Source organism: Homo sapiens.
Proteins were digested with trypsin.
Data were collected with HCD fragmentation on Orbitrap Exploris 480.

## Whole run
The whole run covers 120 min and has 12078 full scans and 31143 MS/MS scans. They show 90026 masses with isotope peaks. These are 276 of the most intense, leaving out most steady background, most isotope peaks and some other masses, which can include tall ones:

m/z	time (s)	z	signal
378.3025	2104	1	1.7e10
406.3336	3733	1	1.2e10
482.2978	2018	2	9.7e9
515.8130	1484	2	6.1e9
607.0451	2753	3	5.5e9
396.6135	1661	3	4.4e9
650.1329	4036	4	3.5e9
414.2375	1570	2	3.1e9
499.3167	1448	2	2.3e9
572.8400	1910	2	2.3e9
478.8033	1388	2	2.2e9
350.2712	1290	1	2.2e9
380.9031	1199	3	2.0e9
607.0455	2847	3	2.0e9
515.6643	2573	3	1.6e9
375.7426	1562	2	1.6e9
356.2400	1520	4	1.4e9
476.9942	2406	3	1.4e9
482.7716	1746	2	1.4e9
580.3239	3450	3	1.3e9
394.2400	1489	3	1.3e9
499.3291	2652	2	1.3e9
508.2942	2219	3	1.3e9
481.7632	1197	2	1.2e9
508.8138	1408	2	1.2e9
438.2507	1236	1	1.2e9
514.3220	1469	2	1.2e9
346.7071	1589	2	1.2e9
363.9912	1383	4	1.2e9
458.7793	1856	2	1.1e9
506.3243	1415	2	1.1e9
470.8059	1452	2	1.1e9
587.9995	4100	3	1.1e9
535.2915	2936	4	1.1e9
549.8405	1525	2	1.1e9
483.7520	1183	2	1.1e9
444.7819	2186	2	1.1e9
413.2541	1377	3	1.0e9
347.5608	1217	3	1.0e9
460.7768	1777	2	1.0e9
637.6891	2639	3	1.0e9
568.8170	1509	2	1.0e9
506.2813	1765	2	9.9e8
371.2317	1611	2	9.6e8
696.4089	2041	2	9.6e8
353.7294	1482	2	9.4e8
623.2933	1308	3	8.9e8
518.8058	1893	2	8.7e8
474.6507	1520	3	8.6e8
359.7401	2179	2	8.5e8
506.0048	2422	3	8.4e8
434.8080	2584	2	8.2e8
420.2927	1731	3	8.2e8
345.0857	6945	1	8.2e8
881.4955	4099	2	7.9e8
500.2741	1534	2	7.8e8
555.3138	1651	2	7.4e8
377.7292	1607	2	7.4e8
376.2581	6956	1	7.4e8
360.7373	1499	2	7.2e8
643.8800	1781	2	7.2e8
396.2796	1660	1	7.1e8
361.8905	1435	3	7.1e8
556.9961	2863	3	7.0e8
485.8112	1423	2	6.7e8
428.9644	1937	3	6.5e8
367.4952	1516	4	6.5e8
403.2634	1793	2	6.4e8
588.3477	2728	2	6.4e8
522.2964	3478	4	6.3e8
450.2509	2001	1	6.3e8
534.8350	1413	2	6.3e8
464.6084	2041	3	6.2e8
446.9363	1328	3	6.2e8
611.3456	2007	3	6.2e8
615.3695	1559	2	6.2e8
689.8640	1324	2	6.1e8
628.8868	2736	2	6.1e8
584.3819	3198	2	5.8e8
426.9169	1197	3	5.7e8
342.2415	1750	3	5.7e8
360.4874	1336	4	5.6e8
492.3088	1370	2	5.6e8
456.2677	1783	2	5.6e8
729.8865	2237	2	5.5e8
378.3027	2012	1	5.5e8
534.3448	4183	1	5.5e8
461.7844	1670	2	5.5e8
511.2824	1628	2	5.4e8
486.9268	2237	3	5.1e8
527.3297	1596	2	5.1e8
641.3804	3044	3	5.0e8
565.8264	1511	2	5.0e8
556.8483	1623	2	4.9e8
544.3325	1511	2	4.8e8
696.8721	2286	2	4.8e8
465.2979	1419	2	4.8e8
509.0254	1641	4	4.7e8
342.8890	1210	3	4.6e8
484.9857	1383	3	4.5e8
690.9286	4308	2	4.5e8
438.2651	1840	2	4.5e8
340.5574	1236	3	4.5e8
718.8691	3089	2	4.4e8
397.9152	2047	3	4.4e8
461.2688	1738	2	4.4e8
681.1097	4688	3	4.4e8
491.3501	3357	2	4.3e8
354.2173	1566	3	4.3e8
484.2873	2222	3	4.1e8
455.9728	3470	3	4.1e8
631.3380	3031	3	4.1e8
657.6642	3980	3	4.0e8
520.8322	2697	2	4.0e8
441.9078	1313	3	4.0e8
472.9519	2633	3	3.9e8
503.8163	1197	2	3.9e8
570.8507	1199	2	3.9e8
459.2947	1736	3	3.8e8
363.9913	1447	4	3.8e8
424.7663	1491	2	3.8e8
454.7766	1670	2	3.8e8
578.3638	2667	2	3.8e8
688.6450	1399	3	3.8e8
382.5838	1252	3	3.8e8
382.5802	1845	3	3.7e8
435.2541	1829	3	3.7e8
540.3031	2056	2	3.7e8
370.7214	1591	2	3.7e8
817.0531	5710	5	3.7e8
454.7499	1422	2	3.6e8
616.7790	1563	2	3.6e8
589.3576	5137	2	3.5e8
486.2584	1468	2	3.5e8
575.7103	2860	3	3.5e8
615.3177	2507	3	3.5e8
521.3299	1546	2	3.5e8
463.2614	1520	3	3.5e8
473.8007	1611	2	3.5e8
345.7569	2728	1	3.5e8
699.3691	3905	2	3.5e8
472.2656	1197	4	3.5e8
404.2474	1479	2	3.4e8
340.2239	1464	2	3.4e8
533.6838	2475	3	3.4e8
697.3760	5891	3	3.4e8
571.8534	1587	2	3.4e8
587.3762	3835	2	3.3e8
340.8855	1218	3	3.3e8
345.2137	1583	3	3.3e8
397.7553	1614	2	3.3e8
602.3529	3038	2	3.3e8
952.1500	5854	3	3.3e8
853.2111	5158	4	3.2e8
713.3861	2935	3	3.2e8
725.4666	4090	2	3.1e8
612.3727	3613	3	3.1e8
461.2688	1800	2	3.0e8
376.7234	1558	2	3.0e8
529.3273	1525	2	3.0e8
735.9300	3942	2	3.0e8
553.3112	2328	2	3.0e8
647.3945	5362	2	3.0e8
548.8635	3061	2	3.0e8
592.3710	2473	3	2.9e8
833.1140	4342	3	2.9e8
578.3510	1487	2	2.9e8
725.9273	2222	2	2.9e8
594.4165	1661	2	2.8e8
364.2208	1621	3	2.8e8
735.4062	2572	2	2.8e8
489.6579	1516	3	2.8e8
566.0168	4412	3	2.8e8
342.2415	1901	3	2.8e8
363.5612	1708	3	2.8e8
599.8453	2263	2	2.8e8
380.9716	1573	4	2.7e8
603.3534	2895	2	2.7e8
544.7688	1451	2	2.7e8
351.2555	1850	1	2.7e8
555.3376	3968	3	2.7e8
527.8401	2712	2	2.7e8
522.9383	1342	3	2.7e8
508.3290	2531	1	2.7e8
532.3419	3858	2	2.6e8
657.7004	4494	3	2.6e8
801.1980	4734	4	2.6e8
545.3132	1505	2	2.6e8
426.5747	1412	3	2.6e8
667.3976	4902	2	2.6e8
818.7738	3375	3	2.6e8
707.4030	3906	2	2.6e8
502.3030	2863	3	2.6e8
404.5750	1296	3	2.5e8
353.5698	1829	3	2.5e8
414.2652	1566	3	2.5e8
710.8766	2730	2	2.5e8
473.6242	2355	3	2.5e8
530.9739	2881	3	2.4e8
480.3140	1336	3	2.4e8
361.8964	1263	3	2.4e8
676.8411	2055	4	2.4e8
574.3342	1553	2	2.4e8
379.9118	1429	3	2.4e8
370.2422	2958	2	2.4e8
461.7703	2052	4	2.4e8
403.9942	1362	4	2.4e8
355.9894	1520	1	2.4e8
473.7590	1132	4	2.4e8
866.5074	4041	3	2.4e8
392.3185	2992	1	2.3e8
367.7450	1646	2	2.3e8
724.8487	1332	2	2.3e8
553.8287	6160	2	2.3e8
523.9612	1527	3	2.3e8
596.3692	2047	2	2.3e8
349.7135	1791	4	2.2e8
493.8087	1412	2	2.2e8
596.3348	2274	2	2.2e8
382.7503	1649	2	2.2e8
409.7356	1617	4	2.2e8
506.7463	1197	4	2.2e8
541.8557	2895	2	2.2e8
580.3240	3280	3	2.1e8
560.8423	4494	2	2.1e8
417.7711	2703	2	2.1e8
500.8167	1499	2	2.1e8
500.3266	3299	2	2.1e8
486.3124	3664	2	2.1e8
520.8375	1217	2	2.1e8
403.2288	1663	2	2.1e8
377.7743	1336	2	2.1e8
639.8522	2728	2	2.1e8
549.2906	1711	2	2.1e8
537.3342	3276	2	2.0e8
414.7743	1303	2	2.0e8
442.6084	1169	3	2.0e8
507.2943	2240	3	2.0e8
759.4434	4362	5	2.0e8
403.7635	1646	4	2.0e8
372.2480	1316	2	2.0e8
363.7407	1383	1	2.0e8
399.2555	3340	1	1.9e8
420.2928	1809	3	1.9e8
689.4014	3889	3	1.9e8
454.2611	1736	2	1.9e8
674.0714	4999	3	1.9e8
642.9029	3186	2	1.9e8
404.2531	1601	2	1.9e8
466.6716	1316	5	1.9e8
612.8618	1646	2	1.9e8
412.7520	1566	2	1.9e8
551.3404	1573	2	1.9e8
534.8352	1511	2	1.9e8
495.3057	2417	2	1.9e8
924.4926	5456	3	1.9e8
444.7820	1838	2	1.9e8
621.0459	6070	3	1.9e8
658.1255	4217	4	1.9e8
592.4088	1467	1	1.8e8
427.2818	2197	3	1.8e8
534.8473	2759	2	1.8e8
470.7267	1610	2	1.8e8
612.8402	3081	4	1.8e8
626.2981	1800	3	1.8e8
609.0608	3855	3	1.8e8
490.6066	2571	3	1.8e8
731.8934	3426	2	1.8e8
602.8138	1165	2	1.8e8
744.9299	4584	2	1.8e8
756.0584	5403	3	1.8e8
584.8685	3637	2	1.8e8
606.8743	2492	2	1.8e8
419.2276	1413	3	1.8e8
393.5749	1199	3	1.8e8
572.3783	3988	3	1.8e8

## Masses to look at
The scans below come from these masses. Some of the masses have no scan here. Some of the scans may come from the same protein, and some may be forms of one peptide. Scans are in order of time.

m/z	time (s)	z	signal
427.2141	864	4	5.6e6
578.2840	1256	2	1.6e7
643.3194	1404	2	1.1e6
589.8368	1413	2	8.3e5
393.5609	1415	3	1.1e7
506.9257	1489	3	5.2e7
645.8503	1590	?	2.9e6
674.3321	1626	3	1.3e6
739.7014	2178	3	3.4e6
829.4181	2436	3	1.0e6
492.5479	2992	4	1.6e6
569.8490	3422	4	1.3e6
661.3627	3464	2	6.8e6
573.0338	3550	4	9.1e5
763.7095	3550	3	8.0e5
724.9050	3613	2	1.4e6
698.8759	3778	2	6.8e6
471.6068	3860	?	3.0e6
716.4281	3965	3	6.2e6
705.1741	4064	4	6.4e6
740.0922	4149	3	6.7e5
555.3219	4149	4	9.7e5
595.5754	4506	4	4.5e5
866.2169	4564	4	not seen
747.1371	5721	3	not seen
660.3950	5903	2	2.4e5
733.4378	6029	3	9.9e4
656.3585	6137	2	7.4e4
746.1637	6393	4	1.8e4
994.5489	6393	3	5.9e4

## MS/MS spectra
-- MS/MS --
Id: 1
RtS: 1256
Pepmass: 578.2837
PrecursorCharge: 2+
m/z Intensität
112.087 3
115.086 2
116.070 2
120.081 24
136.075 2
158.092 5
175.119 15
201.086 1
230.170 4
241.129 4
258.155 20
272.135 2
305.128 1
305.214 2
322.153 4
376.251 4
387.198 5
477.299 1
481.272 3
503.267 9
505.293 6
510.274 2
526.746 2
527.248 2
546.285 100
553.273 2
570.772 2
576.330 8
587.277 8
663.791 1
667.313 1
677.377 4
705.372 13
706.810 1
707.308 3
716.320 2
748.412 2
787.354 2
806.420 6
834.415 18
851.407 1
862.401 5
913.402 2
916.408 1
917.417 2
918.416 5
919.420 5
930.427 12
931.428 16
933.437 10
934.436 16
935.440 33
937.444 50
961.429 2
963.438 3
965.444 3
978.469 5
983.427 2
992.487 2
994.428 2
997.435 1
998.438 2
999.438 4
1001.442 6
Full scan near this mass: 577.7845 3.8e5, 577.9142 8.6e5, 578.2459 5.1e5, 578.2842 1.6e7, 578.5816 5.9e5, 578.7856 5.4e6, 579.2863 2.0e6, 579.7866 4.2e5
Fragment ions:
y1	175.119
y2	322.153
b1	376.251
b2	505.293
b3	576.330
b4	705.372
b5	834.415
y1-17	158.092
y2-64	258.155
y2-17	305.128
y3-64	387.198
y5-64	587.277
y6-64	716.320
b6-18	963.438
a2	477.299
a4	677.377
a5	806.420
precursor-64^2	546.285
immonium R-17	112.087
intact tag	305.214
First choice: (+304.21)-AEAEEM(+15.99)R (very strong)
Source protein: Myosin-11 (MYH11, P35749) (or a close relative)

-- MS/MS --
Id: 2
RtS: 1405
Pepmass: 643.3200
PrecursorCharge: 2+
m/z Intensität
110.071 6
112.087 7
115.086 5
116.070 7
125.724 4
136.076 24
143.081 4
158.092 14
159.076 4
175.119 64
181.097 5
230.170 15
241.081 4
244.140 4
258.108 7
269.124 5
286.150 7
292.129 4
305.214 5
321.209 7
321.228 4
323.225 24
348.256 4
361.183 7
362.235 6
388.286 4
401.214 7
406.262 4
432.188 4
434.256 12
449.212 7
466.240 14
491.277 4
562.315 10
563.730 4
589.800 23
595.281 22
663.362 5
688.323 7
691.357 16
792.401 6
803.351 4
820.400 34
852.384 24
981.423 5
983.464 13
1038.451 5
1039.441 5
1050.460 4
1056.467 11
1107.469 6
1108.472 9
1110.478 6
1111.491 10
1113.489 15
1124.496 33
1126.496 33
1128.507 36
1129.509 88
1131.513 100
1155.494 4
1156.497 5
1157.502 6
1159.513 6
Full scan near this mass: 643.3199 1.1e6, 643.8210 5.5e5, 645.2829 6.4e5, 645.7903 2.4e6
Fragment ions:
y1	175.119
y3	466.240
y4	595.281
y6	852.384
b1	434.256
b2	562.315
b3	691.357
b4	820.400
b5	983.464
y1-17	158.092
y2-17	286.150
y3-17	449.212
a1	406.262
a3	663.362
a4	792.401
immonium R-17	112.087
immonium Y	136.076
intact tag	305.214
First choice: (+304.21)-EQEEYQR (very strong)
Source protein: Myosin-11 (MYH11, P35749) (or a close relative)

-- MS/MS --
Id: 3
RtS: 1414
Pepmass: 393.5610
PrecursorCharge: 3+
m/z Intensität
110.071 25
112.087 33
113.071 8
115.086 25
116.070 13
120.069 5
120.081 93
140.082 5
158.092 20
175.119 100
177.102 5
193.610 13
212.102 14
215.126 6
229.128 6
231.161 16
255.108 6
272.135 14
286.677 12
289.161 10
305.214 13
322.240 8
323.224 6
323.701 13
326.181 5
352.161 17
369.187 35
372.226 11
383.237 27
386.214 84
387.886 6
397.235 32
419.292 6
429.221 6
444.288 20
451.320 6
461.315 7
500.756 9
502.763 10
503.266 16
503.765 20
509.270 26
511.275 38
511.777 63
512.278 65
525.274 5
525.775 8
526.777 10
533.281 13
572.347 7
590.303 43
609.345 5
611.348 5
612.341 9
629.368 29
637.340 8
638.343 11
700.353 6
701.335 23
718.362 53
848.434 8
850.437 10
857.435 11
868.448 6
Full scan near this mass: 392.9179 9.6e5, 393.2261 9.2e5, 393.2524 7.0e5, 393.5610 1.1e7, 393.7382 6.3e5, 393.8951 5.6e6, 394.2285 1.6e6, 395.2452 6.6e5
Fragment ions:
y1	175.119
y2	289.161
y3	386.214
y3^2	193.610
y4	533.281
y5	590.303
y6	718.362
b1	461.315
b1^2	231.161
b3^2	323.701
b4^2	397.235
y1-17	158.092
y2-17	272.135
y3-17	369.187
y6-17	701.335
b2-17	572.347
b2-17^2	286.677
b3-17	629.368
precursor-17^3	387.886
internal-PN	212.102
immonium R-17	112.087
immonium F	120.081
intact tag	305.214
First choice: (+304.21)-RQGFPNR (very strong)
Source protein: Myosin-11 (MYH11, P35749) (or a close relative)

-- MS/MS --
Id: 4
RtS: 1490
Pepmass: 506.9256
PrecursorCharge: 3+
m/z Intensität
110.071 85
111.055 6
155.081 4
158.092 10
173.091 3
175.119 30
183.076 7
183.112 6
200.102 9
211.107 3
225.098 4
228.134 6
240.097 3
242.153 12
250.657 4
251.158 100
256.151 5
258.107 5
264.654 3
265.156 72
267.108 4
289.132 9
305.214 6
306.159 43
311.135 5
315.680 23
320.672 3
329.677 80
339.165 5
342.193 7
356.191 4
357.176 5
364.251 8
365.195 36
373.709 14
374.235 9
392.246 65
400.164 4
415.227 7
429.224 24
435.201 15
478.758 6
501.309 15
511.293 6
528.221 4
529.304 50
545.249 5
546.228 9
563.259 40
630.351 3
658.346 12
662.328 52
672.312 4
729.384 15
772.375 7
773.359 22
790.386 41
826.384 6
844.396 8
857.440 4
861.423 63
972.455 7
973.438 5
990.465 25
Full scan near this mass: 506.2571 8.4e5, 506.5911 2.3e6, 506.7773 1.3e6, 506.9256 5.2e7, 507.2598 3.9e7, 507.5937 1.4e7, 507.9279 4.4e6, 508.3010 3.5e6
Fragment ions:
y1	175.119
y2	306.159
y3	435.201
y4	563.259
y5	662.328
y6	790.386
y7	861.423
y8	990.465
b1	392.246
b2	529.304
b2^2	265.156
b3	658.346
b3^2	329.677
b4	729.384
b4^2	365.195
b5	857.440
b5^2	429.224
b6^2	478.758
y1-17	158.092
y2-17	289.132
y4-18	545.249
y4-17	546.228
y6-18	772.375
y6-17	773.359
y7-17	844.396
y8-18	972.455
y8-17	973.438
b2-18	511.293
b2-18^2	256.151
b3-18^2	320.672
b4-18^2	356.191
a1	364.251
a2	501.309
a3	630.351
internal-AQ	200.102
internal-QV	228.134
internal-QE-18	240.097
internal-QE	258.107
internal-HE	267.108
internal-VQE-18	339.165
internal-VQE	357.176
immonium H	110.071
intact tag	305.214
First choice: (+304.21)-SHEAQVQEMR (very strong)
Source protein: Myosin-11 (MYH11, P35749)

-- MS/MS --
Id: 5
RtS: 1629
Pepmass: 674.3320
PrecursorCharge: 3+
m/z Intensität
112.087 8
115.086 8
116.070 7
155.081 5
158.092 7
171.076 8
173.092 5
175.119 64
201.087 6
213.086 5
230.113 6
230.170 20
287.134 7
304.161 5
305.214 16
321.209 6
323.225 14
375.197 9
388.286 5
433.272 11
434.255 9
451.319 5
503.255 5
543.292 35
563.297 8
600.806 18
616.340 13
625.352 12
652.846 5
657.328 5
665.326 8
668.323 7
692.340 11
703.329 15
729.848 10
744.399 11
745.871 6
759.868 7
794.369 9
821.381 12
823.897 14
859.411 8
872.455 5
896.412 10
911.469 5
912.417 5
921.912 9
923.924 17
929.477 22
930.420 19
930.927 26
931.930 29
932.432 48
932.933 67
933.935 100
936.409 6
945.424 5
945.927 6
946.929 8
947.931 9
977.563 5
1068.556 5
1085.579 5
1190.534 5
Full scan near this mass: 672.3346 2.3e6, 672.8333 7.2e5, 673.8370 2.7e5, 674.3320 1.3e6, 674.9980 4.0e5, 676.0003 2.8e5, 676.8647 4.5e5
Fragment ions:
y1	175.119
y2	304.161
y3	375.197
y4	503.255
y5	616.340
y6	744.399
y7	872.455
y8	929.477
y9	1085.579
y9^2	543.292
y10^2	600.806
y11^2	665.326
y12^2	729.848
y13^2	794.369
b1	434.255
b2	563.297
b3	692.340
b4	821.381
b5	936.409
b9^2	703.329
b10^2	759.868
b11^2	823.897
b12^2	859.411
y1-17	158.092
y2-17	287.134
y8-18	911.469
y9-17	1068.556
precursor-18^3	668.323
internal-AE-28	173.092
internal-AE	201.087
immonium R-17	112.087
intact tag	305.214
First choice: (+304.21)-EEEEDRGQQLQAER (very strong)
Source protein: Myosin-11 (MYH11, P35749)

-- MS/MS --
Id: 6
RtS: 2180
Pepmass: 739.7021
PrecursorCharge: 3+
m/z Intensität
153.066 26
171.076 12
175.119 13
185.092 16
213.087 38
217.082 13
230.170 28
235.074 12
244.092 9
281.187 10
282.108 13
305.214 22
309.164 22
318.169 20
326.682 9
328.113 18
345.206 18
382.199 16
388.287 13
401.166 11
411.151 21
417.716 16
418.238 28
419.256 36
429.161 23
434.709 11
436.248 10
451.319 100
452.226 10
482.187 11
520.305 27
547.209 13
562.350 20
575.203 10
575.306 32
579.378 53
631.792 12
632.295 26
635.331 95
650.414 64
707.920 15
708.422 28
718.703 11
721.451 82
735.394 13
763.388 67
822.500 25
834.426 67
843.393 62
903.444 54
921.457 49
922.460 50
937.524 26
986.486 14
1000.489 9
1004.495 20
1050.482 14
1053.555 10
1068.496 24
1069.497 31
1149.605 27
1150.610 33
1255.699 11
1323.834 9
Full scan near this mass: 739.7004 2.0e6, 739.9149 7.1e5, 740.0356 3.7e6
Fragment ions:
y1	451.319
y2	579.378
y3	650.414
y4	721.451
y5	822.500
y6	937.524
y8	1149.605
y8^2	575.306
b1	419.256
b2	520.305
b3	635.331
b4	763.388
b5	834.426
b6	921.457
b7	1068.496
y2-17	562.350
b6-18	903.444
b7-64	1004.495
b7-18	1050.482
a4	735.394
internal-PD-28	185.092
internal-PD	213.087
internal-TD	217.082
internal-SM(+15.99)	235.074
internal-DQ	244.092
internal-PDN(+0.98)	328.113
internal-PDN(+0.98)T	429.161
intact tag	305.214
b6+i	922.460
b7+i	1069.497
y8+i	1150.610
First choice: (+304.21)-NTDQASM(+15.99)PDN(+0.98)TAAQK(+304.21) (very strong)
Source protein: Myosin-11 (MYH11, P35749) (or a close relative)

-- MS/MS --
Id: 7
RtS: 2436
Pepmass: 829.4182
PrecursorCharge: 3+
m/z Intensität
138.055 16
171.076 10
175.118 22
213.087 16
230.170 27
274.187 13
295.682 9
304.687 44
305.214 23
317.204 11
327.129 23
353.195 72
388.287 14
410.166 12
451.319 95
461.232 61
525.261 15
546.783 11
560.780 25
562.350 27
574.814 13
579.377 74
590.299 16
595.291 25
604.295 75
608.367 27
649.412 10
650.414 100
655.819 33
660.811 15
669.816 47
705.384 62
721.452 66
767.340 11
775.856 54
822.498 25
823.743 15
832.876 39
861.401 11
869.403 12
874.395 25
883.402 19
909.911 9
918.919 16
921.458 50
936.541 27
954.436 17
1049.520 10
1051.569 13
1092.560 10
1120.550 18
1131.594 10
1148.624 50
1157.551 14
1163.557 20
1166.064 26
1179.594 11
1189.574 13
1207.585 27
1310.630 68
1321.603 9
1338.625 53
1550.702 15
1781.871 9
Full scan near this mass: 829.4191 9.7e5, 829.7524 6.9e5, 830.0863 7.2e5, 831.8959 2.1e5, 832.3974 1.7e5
Compared with scan 6, this peptide measures about 269.15 Da heavier. The peaks in common include scan 6's y1, y2, y3, y4 and y5.
Fragment ions:
y1	451.319
y2	579.377
y3	650.414
y4	721.452
y5	822.498
y6	936.541
y7	1051.569
y8	1148.624
y8^2	574.814
y14	1781.871
b2^2	295.682
b3	705.384
b3^2	353.195
b5	921.458
b5^2	461.232
b6	1049.520
b6^2	525.261
b7	1120.550
b7^2	560.780
b8	1207.585
b8^2	604.295
b9	1338.625
b9^2	669.816
b11	1550.702
b11^2	775.856
b12^2	832.876
b13^2	883.402
b14^2	918.919
b15^2	954.436
y2-17	562.350
y8-17	1131.594
b8-18	1189.574
b8-18^2	595.291
b9-17	1321.603
b9-18^2	660.811
b11-17^2	767.340
b13-18^2	874.395
b14-18^2	909.911
a7	1092.560
a8	1179.594
a9	1310.630
precursor-17^3	823.743
internal-PD	213.087
internal-PDN	327.129
intact tag	305.214
First choice: (+304.21)-ERN(+0.98)TDQASMPDNTAAQK(+304.21) (very strong)
Source protein: Myosin-11 (MYH11, P35749) (or a close relative)

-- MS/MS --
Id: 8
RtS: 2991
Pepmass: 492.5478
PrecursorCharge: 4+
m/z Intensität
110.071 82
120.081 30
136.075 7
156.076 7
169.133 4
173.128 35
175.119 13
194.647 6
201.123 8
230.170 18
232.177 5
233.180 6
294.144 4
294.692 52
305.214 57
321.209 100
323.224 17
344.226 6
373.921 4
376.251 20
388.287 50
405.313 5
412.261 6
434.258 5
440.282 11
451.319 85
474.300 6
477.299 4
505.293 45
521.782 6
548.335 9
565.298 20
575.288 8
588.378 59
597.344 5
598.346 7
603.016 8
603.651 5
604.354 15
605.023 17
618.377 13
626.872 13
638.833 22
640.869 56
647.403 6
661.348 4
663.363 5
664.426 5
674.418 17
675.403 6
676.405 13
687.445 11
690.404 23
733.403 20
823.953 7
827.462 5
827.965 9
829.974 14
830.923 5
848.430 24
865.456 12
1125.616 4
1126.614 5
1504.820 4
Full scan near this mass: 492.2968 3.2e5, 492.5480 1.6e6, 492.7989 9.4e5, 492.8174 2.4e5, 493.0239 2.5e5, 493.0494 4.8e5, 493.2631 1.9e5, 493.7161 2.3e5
Fragment ions:
y1	451.319
y2	588.378
y2^2	294.692
y3	687.445
y3^2	344.226
y4^3	373.921
y5^3	412.261
y6^2	675.403
b1	376.251
b2	505.293
b3	618.377
b4	733.403
b5	848.430
b6^2	640.869
b7^2	690.404
a2	477.299
internal-DK(+304.21)	548.335
internal-DK(+304.21)V	647.403
internal-N(+0.98)DK(+304.21)	663.363
immonium H	110.071
intact tag	305.214
First choice: (+304.21)-AELN(+0.98)DK(+304.21)VHK(+304.21) (very strong)
Source protein: Myosin-11 (MYH11, P35749)

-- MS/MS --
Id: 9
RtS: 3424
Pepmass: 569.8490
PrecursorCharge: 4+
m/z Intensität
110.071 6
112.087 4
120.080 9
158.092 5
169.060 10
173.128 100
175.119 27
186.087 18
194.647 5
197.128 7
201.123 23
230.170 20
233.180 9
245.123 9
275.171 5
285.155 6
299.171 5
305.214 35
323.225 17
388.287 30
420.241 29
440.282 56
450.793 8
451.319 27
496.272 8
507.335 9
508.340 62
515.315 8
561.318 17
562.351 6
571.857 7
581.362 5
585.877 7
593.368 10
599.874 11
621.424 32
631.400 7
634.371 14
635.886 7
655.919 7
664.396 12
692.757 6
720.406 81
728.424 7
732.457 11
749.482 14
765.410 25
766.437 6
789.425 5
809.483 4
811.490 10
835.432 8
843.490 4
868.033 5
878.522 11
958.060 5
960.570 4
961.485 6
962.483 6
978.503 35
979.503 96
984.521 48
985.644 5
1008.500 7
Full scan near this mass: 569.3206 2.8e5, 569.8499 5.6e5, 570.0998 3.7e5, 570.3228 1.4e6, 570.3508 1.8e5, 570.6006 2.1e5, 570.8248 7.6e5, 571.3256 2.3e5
Fragment ions:
y1	451.319
y2	508.340
y3	621.424
y4	749.482
y5	878.522
y6^2	655.919
b3	562.351
y4-17	732.457
intact tag	305.214
First choice: (+304.21)-TVGQLYK(+304.21)EQLGK(+304.21) (very strong)
Source protein: Myosin-11 (MYH11, P35749)

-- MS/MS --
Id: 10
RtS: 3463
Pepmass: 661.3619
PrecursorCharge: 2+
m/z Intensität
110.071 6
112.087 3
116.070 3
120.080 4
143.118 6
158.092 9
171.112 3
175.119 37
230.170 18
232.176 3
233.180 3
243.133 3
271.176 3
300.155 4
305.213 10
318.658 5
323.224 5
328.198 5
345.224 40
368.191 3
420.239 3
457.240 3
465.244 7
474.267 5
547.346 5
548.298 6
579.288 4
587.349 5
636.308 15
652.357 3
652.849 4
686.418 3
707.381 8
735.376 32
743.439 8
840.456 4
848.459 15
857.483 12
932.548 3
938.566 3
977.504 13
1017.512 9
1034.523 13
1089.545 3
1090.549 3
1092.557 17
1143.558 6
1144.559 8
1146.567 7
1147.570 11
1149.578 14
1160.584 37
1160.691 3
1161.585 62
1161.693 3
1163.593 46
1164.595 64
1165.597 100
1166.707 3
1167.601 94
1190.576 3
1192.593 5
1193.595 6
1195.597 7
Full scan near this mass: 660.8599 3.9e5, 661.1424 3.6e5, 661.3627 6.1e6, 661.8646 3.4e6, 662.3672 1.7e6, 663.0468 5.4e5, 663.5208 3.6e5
Fragment ions:
y1	175.119
y3	345.224
y4	474.267
y5	587.349
y6	686.418
y7	743.439
y8	857.483
b1	465.244
b2	579.288
b3	636.308
b4	735.376
b5	848.459
b6	977.504
b7	1034.523
y1-17	158.092
y2-17	271.176
y3-17	328.198
y4-17	457.240
y8-17	840.456
y8-18^2	420.239
a4	707.381
precursor-18^2	652.357
precursor-17^2	652.849
internal-LEG	300.155
immonium R-17	112.087
intact tag	305.213
First choice: (+304.21)-C(+57.02)NGVLEGIR (very strong)
Source protein: Myosin-11 (MYH11, P35749) (or a close relative)

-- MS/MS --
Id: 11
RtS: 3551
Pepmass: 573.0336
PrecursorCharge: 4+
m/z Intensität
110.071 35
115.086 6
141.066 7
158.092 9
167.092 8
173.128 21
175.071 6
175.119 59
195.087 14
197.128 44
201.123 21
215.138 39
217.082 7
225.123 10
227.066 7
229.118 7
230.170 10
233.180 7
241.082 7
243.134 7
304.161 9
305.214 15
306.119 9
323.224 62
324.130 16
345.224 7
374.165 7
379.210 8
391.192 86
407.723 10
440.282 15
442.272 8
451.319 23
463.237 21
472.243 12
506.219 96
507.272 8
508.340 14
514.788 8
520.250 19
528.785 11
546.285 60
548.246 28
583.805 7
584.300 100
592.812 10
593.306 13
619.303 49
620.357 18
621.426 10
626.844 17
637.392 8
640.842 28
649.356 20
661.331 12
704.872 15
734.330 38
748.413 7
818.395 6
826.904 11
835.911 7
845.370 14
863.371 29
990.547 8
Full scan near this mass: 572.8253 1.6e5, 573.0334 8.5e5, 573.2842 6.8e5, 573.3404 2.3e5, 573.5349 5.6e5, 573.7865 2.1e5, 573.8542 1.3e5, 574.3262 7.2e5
Fragment ions:
y1	175.119
y2	304.161
y3	391.192
y4	506.219
y5	619.303
y6	734.330
y7	863.371
b8^2	593.306
b12^2	835.911
y1-17	158.092
y3-17	374.165
b8-18^2	584.300
b9-18^2	640.842
b10-18^2	704.872
b12-18^2	826.904
internal-GH-28	167.092
internal-IS-28	173.128
internal-GH	195.087
internal-IS	201.123
internal-LE-28	215.138
internal-SE	217.082
internal-LE-18	225.123
internal-DL	229.118
internal-LE	243.134
internal-EGH-18	306.119
internal-EGH	324.130
immonium H	110.071
intact tag	305.214
First choice: (+304.21)-ELEGHISDLQEDLDSER (very strong)
Source protein: Myosin-11 (MYH11, P35749)

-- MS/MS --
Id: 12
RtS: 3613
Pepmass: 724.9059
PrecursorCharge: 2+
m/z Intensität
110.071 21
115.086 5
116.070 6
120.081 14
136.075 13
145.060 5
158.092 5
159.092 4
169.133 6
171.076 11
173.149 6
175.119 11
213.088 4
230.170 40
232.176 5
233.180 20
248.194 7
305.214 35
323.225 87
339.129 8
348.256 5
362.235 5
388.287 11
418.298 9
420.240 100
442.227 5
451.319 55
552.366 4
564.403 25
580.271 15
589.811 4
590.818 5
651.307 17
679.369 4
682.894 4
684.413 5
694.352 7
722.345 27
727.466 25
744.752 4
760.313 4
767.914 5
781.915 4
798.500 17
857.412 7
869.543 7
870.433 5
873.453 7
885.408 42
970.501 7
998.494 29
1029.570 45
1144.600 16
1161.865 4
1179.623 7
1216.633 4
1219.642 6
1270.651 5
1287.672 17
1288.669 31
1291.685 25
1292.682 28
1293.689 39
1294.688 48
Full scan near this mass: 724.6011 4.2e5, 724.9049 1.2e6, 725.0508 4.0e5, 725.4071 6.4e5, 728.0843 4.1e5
Fragment ions:
y1	451.319
y2	564.403
y3	727.466
y4	798.500
y5	869.543
y6	1029.570
b1	420.240
b2	580.271
b3	651.307
b4	722.345
b5	885.408
b6	998.494
a4	694.352
a5	857.412
a6	970.501
immonium Y	136.075
intact tag	305.214
First choice: (+304.21)-N(+0.98)C(+57.02)AAYLK(+304.21) (very strong)
Source protein: Myosin-11 (MYH11, P35749) (or a close relative)

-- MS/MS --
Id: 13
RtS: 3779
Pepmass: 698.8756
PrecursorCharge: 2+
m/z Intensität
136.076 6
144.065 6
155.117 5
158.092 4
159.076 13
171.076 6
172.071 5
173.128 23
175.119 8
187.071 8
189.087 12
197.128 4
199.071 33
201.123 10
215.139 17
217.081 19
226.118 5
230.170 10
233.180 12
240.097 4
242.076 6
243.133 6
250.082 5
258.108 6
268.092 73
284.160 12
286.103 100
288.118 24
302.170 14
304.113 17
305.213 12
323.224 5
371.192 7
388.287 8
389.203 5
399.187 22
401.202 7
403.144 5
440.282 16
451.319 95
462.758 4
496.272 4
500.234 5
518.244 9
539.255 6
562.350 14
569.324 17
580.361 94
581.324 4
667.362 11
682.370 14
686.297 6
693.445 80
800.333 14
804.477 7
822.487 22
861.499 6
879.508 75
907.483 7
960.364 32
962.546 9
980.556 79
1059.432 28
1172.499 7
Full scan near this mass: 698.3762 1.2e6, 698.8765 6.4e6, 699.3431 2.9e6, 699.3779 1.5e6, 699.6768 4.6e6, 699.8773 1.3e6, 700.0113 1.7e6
Fragment ions:
y1	451.319
y2	580.361
y3	693.445
y4	822.487
y5	879.508
y6	980.556
b2	217.081
b3	304.113
b5	518.244
y2-18	562.350
y4-18	804.477
y5-18	861.499
y6-18	962.546
b2-18	199.071
b3-18	286.103
b4-18	399.187
b5-18	500.234
b7-18	686.297
a2	189.087
internal-TG	159.076
internal-SI-28	173.128
internal-GE	187.071
internal-IT-18	197.128
internal-SI	201.123
internal-IT	215.139
internal-EL	243.133
internal-TSI-18	284.160
internal-TGE	288.118
internal-TSI	302.170
internal-ITGE	401.202
intact tag	305.213
First choice: DTSITGELEK(+304.21) (very strong)
Source protein: Myosin-11 (MYH11, P35749)

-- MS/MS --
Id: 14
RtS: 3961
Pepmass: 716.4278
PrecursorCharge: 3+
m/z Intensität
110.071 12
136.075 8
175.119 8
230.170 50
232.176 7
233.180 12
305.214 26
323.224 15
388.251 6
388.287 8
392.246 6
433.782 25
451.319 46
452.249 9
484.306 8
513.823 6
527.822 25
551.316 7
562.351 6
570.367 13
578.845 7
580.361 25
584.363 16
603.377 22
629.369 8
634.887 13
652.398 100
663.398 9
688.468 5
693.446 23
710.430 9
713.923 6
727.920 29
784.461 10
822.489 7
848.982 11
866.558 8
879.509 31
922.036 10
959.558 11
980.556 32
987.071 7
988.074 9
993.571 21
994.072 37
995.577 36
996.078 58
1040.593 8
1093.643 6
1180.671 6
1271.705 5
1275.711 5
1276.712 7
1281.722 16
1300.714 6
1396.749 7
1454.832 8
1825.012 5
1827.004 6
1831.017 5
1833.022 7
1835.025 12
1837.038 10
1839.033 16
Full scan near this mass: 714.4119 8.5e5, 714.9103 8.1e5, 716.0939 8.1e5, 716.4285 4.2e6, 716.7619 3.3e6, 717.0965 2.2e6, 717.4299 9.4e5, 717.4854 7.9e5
Fragment ions: none
First choice: not identified

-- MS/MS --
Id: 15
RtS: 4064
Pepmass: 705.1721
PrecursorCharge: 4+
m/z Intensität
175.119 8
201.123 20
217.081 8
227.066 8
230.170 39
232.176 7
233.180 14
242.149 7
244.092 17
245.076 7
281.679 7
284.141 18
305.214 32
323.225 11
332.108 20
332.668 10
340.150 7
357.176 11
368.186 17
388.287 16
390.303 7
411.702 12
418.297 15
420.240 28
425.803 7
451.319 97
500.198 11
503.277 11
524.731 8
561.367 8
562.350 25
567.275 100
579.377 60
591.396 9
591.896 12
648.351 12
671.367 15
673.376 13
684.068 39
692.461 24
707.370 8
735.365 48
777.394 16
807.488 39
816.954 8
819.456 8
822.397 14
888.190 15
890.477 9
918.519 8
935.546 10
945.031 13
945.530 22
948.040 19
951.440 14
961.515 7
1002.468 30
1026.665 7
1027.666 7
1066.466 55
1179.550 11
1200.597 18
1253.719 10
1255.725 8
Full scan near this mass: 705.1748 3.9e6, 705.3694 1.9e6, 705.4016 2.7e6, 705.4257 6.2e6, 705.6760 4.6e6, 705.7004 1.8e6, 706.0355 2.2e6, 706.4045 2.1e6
Fragment ions:
y1	451.319
y5^2	591.396
b1	418.297
b3	648.351
b4	777.394
b5	890.477
b6	961.515
a1	390.303
intact tag	305.214
y5^2+i	591.896
First choice: (+304.21)-LDDEIAQK(+304.21)N(+0.98)NALK(+304.21)K(+304.21) (weak); else (+304.21)-LDDEIAQ(+0.98)K(+304.21)NNALK(+304.21)K(+304.21) (very weak); else (+304.21)-LDDEIAQK(+304.21)NN(+0.98)ALK(+304.21)K(+304.21) (very weak)
Source protein: Myosin-11 (MYH11, P35749), if the peptide is right

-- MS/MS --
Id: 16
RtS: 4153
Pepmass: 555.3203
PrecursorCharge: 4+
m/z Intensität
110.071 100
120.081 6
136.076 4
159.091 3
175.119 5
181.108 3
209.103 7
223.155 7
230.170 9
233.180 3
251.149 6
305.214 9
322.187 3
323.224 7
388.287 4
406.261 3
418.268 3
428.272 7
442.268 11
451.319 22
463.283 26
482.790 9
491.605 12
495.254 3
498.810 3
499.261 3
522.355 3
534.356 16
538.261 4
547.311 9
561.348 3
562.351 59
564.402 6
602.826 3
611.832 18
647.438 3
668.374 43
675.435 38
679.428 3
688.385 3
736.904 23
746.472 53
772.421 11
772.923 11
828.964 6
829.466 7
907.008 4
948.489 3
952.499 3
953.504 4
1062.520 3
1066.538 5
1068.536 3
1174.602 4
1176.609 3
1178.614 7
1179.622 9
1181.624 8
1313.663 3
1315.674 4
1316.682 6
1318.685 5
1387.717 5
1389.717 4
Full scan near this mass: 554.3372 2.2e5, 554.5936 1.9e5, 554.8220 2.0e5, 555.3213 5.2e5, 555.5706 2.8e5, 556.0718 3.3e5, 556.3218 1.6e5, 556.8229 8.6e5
Fragment ions:
y1	451.319
y2	564.402
y3	679.428
y4^2	418.268
y5^2	482.790
y6^2	547.311
y7^2	611.832
y8^2	668.374
y9^2	736.904
y9^3	491.605
y10^2	772.421
y11^2	828.964
y13^2	907.008
b1	406.261
b2	463.283
b3	562.351
b4	675.435
b5	746.472
b6^2	442.268
b7^2	498.810
y7-18^2	602.826
a3	534.356
a4	647.438
internal-AH-28	181.108
internal-AH	209.103
internal-HL-28	223.155
internal-HL	251.149
internal-LAH	322.187
immonium H	110.071
intact tag	305.214
y10^2+i	772.923
y11^2+i	829.466
First choice: (+304.21)-TGVLAHLEEERDLK(+304.21) (very strong)
Source protein: Myosin-11 (MYH11, P35749)

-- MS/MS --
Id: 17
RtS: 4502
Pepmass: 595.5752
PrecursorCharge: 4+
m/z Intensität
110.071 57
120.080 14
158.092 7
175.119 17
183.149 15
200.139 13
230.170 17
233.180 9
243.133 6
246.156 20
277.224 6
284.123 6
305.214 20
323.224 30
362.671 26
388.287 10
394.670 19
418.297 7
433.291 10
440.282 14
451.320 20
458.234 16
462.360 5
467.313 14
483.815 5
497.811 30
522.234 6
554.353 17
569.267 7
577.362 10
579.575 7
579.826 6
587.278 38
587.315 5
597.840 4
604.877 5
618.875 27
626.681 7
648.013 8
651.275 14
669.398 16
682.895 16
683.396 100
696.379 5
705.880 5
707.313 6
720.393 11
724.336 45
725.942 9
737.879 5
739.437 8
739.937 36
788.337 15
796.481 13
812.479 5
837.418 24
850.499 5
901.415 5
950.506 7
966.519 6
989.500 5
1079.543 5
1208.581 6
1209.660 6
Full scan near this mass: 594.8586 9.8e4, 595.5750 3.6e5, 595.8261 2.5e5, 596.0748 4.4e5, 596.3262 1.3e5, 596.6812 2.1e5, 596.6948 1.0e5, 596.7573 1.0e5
Fragment ions:
y1	175.119
y2	246.156
y4	522.234
y5	651.275
y6	788.337
y6^2	394.670
y7	901.415
b2^2	433.291
b3^2	497.811
b4^2	554.353
b5^2	618.875
b6^2	683.396
b7^2	739.937
b8^2	796.481
y1-17	158.092
y4-64	458.234
y5-64	587.278
y6-64	724.336
y6-64^2	362.671
y7-64	837.418
y8-64	950.506
y9-64	1079.543
y10-64	1208.581
precursor-64^4	579.575
internal-EL	243.133
immonium H	110.071
intact tag	305.214
precursor-64^4+i	579.826
First choice: (+304.21)-K(+304.21)QELEEILHEM(+15.99)EAR (very strong)
Source protein: Myosin-11 (MYH11, P35749)

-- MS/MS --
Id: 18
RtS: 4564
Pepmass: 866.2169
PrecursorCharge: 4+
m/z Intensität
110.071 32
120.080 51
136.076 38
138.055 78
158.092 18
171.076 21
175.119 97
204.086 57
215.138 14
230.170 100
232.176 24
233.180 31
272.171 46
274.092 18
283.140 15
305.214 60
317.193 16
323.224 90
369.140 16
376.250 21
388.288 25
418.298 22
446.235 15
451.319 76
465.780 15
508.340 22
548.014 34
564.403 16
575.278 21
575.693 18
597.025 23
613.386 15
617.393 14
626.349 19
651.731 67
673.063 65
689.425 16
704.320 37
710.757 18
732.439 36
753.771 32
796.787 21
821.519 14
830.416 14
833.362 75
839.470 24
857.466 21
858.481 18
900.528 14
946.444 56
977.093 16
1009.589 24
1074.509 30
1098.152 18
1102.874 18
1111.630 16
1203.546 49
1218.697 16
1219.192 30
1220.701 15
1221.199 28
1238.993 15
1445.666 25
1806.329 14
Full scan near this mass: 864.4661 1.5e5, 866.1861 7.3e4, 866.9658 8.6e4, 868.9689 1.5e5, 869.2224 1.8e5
Fragment ions: none
First choice: no reliable match

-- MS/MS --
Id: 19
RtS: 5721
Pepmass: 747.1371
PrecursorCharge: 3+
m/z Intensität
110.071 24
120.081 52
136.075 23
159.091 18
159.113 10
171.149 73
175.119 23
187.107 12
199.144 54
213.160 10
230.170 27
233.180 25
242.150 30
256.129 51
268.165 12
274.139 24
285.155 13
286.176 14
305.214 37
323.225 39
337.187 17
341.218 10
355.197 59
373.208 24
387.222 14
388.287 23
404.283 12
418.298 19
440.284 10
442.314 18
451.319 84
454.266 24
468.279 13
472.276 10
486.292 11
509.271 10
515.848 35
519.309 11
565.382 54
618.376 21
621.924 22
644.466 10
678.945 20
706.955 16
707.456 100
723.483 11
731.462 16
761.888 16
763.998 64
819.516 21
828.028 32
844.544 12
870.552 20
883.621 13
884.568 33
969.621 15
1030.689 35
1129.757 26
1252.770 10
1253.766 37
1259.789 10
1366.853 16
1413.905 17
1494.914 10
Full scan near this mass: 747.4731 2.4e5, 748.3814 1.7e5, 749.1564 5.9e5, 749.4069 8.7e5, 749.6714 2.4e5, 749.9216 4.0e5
Fragment ions:
y1	451.319
y2	883.621
y2^2	442.314
y3	1030.689
y3^2	515.848
y4	1129.757
y4^2	565.382
y5^2	621.924
y6^2	678.945
y7	1413.905
y7^2	707.456
y8^2	763.998
y9^2	828.028
y10^2	884.568
b2	199.144
b3	286.176
b4	373.208
b5	472.276
y9-17^2	819.516
b3-18	268.165
b4-18	355.197
b5-18	454.266
a2	171.149
internal-VS-28	159.113
internal-VS	187.107
internal-VL	213.160
internal-LQ	242.150
internal-VSS-18	256.129
internal-VSS	274.139
internal-LGN	285.155
internal-VLQ	341.218
internal-SSVL	387.222
immonium F	120.081
intact tag	305.214
First choice: VVSSVLQLGNIVFK(+304.21)K(+304.21) (very strong)
Source protein: Myosin-11 (MYH11, P35749)

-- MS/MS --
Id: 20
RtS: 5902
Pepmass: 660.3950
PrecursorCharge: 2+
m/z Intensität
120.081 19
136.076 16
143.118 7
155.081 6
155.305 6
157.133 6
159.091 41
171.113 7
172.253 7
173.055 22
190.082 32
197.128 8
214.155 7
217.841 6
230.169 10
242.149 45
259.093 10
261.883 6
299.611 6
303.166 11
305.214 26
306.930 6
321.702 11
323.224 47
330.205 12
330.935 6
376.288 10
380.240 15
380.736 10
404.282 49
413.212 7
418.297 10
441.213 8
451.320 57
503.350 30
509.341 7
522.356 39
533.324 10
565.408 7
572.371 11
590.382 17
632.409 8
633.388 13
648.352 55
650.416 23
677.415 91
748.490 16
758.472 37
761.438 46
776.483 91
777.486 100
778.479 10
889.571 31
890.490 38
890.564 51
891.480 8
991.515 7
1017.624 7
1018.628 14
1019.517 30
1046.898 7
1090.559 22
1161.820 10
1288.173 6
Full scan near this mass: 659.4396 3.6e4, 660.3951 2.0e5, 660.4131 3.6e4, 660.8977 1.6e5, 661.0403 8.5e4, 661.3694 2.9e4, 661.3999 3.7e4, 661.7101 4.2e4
Fragment ions:
y2	190.082
y3	303.166
b1	404.282
b2	503.350
b3	590.382
b4	677.415
b5	776.483
b6	889.571
b7	1017.624
y2-17	173.055
y4-18	413.212
b3-18	572.371
b5-18	758.472
a1	376.288
a5	748.490
intact tag	305.214
First choice: (+304.21)-VVSSVLQLGN (very strong)
Source protein: Myosin-11 (MYH11, P35749)

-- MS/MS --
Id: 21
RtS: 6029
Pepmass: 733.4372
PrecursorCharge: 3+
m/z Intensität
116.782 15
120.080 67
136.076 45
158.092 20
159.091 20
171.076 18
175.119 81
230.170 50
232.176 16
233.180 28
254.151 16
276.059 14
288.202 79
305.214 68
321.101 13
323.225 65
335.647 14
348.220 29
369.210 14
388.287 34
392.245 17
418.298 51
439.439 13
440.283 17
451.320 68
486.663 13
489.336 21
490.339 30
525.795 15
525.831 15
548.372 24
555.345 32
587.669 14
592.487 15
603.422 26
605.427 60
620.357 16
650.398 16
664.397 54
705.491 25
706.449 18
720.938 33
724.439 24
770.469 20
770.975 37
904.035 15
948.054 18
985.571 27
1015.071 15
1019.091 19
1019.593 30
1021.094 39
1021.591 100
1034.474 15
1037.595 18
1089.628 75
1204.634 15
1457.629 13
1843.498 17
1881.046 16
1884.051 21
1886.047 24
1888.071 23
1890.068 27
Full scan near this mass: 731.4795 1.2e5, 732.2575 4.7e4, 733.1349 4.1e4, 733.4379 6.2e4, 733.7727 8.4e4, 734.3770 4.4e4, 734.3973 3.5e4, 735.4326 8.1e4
Fragment ions:
y1	175.119
y2	288.202
y9	1089.628
y13^2	904.035
b1	392.245
b5^2	555.345
b7^2	664.397
b8^2	720.938
b9^2	770.469
y1-17	158.092
immonium F	120.080
intact tag	305.214
b9^2+i	770.975
First choice: (+304.21)-SGK(+304.21)LDAFLVLEQ(+0.98)LR (very strong)
Source protein: Myosin-11 (MYH11, P35749)

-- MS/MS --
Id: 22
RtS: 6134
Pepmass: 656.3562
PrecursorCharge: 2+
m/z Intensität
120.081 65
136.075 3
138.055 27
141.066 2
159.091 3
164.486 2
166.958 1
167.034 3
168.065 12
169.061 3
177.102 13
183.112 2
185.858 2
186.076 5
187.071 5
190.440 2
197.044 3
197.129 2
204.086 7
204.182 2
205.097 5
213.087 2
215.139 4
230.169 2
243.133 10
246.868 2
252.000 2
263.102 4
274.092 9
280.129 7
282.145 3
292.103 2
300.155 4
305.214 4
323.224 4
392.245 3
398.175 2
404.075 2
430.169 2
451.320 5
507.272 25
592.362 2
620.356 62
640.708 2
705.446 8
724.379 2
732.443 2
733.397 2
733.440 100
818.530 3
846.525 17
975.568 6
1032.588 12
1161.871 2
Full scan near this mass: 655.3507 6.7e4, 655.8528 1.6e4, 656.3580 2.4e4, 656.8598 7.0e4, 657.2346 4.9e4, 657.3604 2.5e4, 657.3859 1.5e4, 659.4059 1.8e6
Fragment ions:
y2	280.129
b1	392.245
b2	507.272
b3	620.356
b4	733.440
b5	846.525
b6	975.568
b7	1032.588
y2-17	263.102
a3	592.362
a4	705.446
a5	818.530
internal-EG-18	169.061
internal-GF-28	177.102
internal-EG	187.071
internal-GF	205.097
internal-LE-28	215.139
internal-LE	243.133
internal-LEG-18	282.145
internal-LEG	300.155
immonium F	120.081
intact tag	305.214
First choice: (+304.21)-SDLLLEGFN (very strong)
Source protein: Myosin-11 (MYH11, P35749) (or a close relative)

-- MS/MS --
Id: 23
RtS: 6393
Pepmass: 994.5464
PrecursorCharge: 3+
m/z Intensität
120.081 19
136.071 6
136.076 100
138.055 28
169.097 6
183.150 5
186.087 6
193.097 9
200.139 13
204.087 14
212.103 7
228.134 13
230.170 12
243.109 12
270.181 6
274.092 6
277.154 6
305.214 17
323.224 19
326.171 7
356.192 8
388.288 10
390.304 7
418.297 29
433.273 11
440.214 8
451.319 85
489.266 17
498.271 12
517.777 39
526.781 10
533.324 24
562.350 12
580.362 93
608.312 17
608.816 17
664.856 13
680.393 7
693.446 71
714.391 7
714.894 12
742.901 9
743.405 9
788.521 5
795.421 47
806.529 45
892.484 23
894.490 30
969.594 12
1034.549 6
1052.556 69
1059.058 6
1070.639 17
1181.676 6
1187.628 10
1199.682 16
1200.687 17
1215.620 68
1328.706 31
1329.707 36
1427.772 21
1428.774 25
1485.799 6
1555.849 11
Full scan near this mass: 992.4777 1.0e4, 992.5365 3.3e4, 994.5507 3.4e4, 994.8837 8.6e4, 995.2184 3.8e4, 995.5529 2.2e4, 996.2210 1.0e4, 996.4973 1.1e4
Fragment ions:
y1	451.319
y2	580.362
y3	693.446
y4	806.529
y5	969.594
y6	1070.639
y7	1199.682
b1	418.297
b2	533.324
b3	680.393
b4	795.421
b5	894.490
b7	1052.556
b8	1215.620
b9	1328.706
b10	1427.772
y2-18	562.350
y4-18	788.521
y7-18	1181.676
b7-18	1034.549
a1	390.304
a8	1187.628
internal-AN	186.087
internal-NI-28	200.139
internal-NI	228.134
internal-GAN	243.109
internal-IVG	270.181
internal-YI	277.154
internal-GANI	356.192
immonium F	120.081
immonium Y	136.076
intact tag	305.214
y7+i	1200.687
b9+i	1329.707
b10+i	1428.774
First choice: (+304.21)-IN(+0.98)FDVTGYIVGANIETYLLEK(+304.21) (very strong)
Source protein: Myosin-11 (MYH11, P35749) (or a close relative)

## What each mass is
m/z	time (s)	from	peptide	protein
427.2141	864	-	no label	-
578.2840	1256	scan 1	(+304.21)-AEAEEM(+15.99)R	MYH11 (or a close relative)
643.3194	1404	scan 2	(+304.21)-EQEEYQR	MYH11 (or a close relative)
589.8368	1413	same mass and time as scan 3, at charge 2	(+304.21)-RQGFPNR	MYH11 (or a close relative)
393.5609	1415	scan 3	(+304.21)-RQGFPNR	MYH11 (or a close relative)
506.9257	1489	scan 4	(+304.21)-SHEAQVQEMR	MYH11
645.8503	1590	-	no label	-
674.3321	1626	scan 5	(+304.21)-EEEEDRGQQLQAER	MYH11
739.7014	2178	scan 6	(+304.21)-NTDQASM(+15.99)PDN(+0.98)TAAQK(+304.21)	MYH11 (or a close relative)
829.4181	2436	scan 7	(+304.21)-ERN(+0.98)TDQASMPDNTAAQK(+304.21)	MYH11 (or a close relative)
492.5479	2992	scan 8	(+304.21)-AELN(+0.98)DK(+304.21)VHK(+304.21)	MYH11
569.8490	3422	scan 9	(+304.21)-TVGQLYK(+304.21)EQLGK(+304.21)	MYH11
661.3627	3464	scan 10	(+304.21)-C(+57.02)NGVLEGIR	MYH11 (or a close relative)
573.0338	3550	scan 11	(+304.21)-ELEGHISDLQEDLDSER	MYH11
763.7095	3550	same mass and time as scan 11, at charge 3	(+304.21)-ELEGHISDLQEDLDSER	MYH11
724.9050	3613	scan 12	(+304.21)-N(+0.98)C(+57.02)AAYLK(+304.21)	MYH11 (or a close relative)
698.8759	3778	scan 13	DTSITGELEK(+304.21)	MYH11
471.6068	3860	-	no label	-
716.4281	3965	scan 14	no label	-
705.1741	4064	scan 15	(+304.21)-LDDEIAQK(+304.21)N(+0.98)NALK(+304.21)K(+304.21) (only a guess)	MYH11, if the peptide is right
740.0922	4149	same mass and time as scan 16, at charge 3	(+304.21)-TGVLAHLEEERDLK(+304.21)	MYH11
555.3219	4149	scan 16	(+304.21)-TGVLAHLEEERDLK(+304.21)	MYH11
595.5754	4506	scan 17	(+304.21)-K(+304.21)QELEEILHEM(+15.99)EAR	MYH11
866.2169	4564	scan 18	no label	-
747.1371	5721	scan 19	VVSSVLQLGNIVFK(+304.21)K(+304.21)	MYH11
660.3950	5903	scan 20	(+304.21)-VVSSVLQLGN	MYH11
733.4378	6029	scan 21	(+304.21)-SGK(+304.21)LDAFLVLEQ(+0.98)LR	MYH11
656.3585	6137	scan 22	(+304.21)-SDLLLEGFN	MYH11 (or a close relative)
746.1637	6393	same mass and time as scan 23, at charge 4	(+304.21)-IN(+0.98)FDVTGYIVGANIETYLLEK(+304.21)	MYH11 (or a close relative)
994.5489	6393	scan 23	(+304.21)-IN(+0.98)FDVTGYIVGANIETYLLEK(+304.21)	MYH11 (or a close relative)

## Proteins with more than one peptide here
- Scans 1, 2, 3, 4, 5, 6, 7, 8, 9, 10, 11, 12, 13, 16, 17, 19, 20, 21, 22 and 23: 20 peptides of Myosin-11 (MYH11, P35749). These scans cover residues 207-216, 248-268, 297-305, 349-380, 495-501, 652-663, 687-709, 712-718, 772-785, 822-828, 904-910, 917-930, 932-945, 1115-1131, 1189-1198 and 1276-1284 of its 1972 residues. 9 of the peptides could also come from a close relative. Scan 15 may belong here too.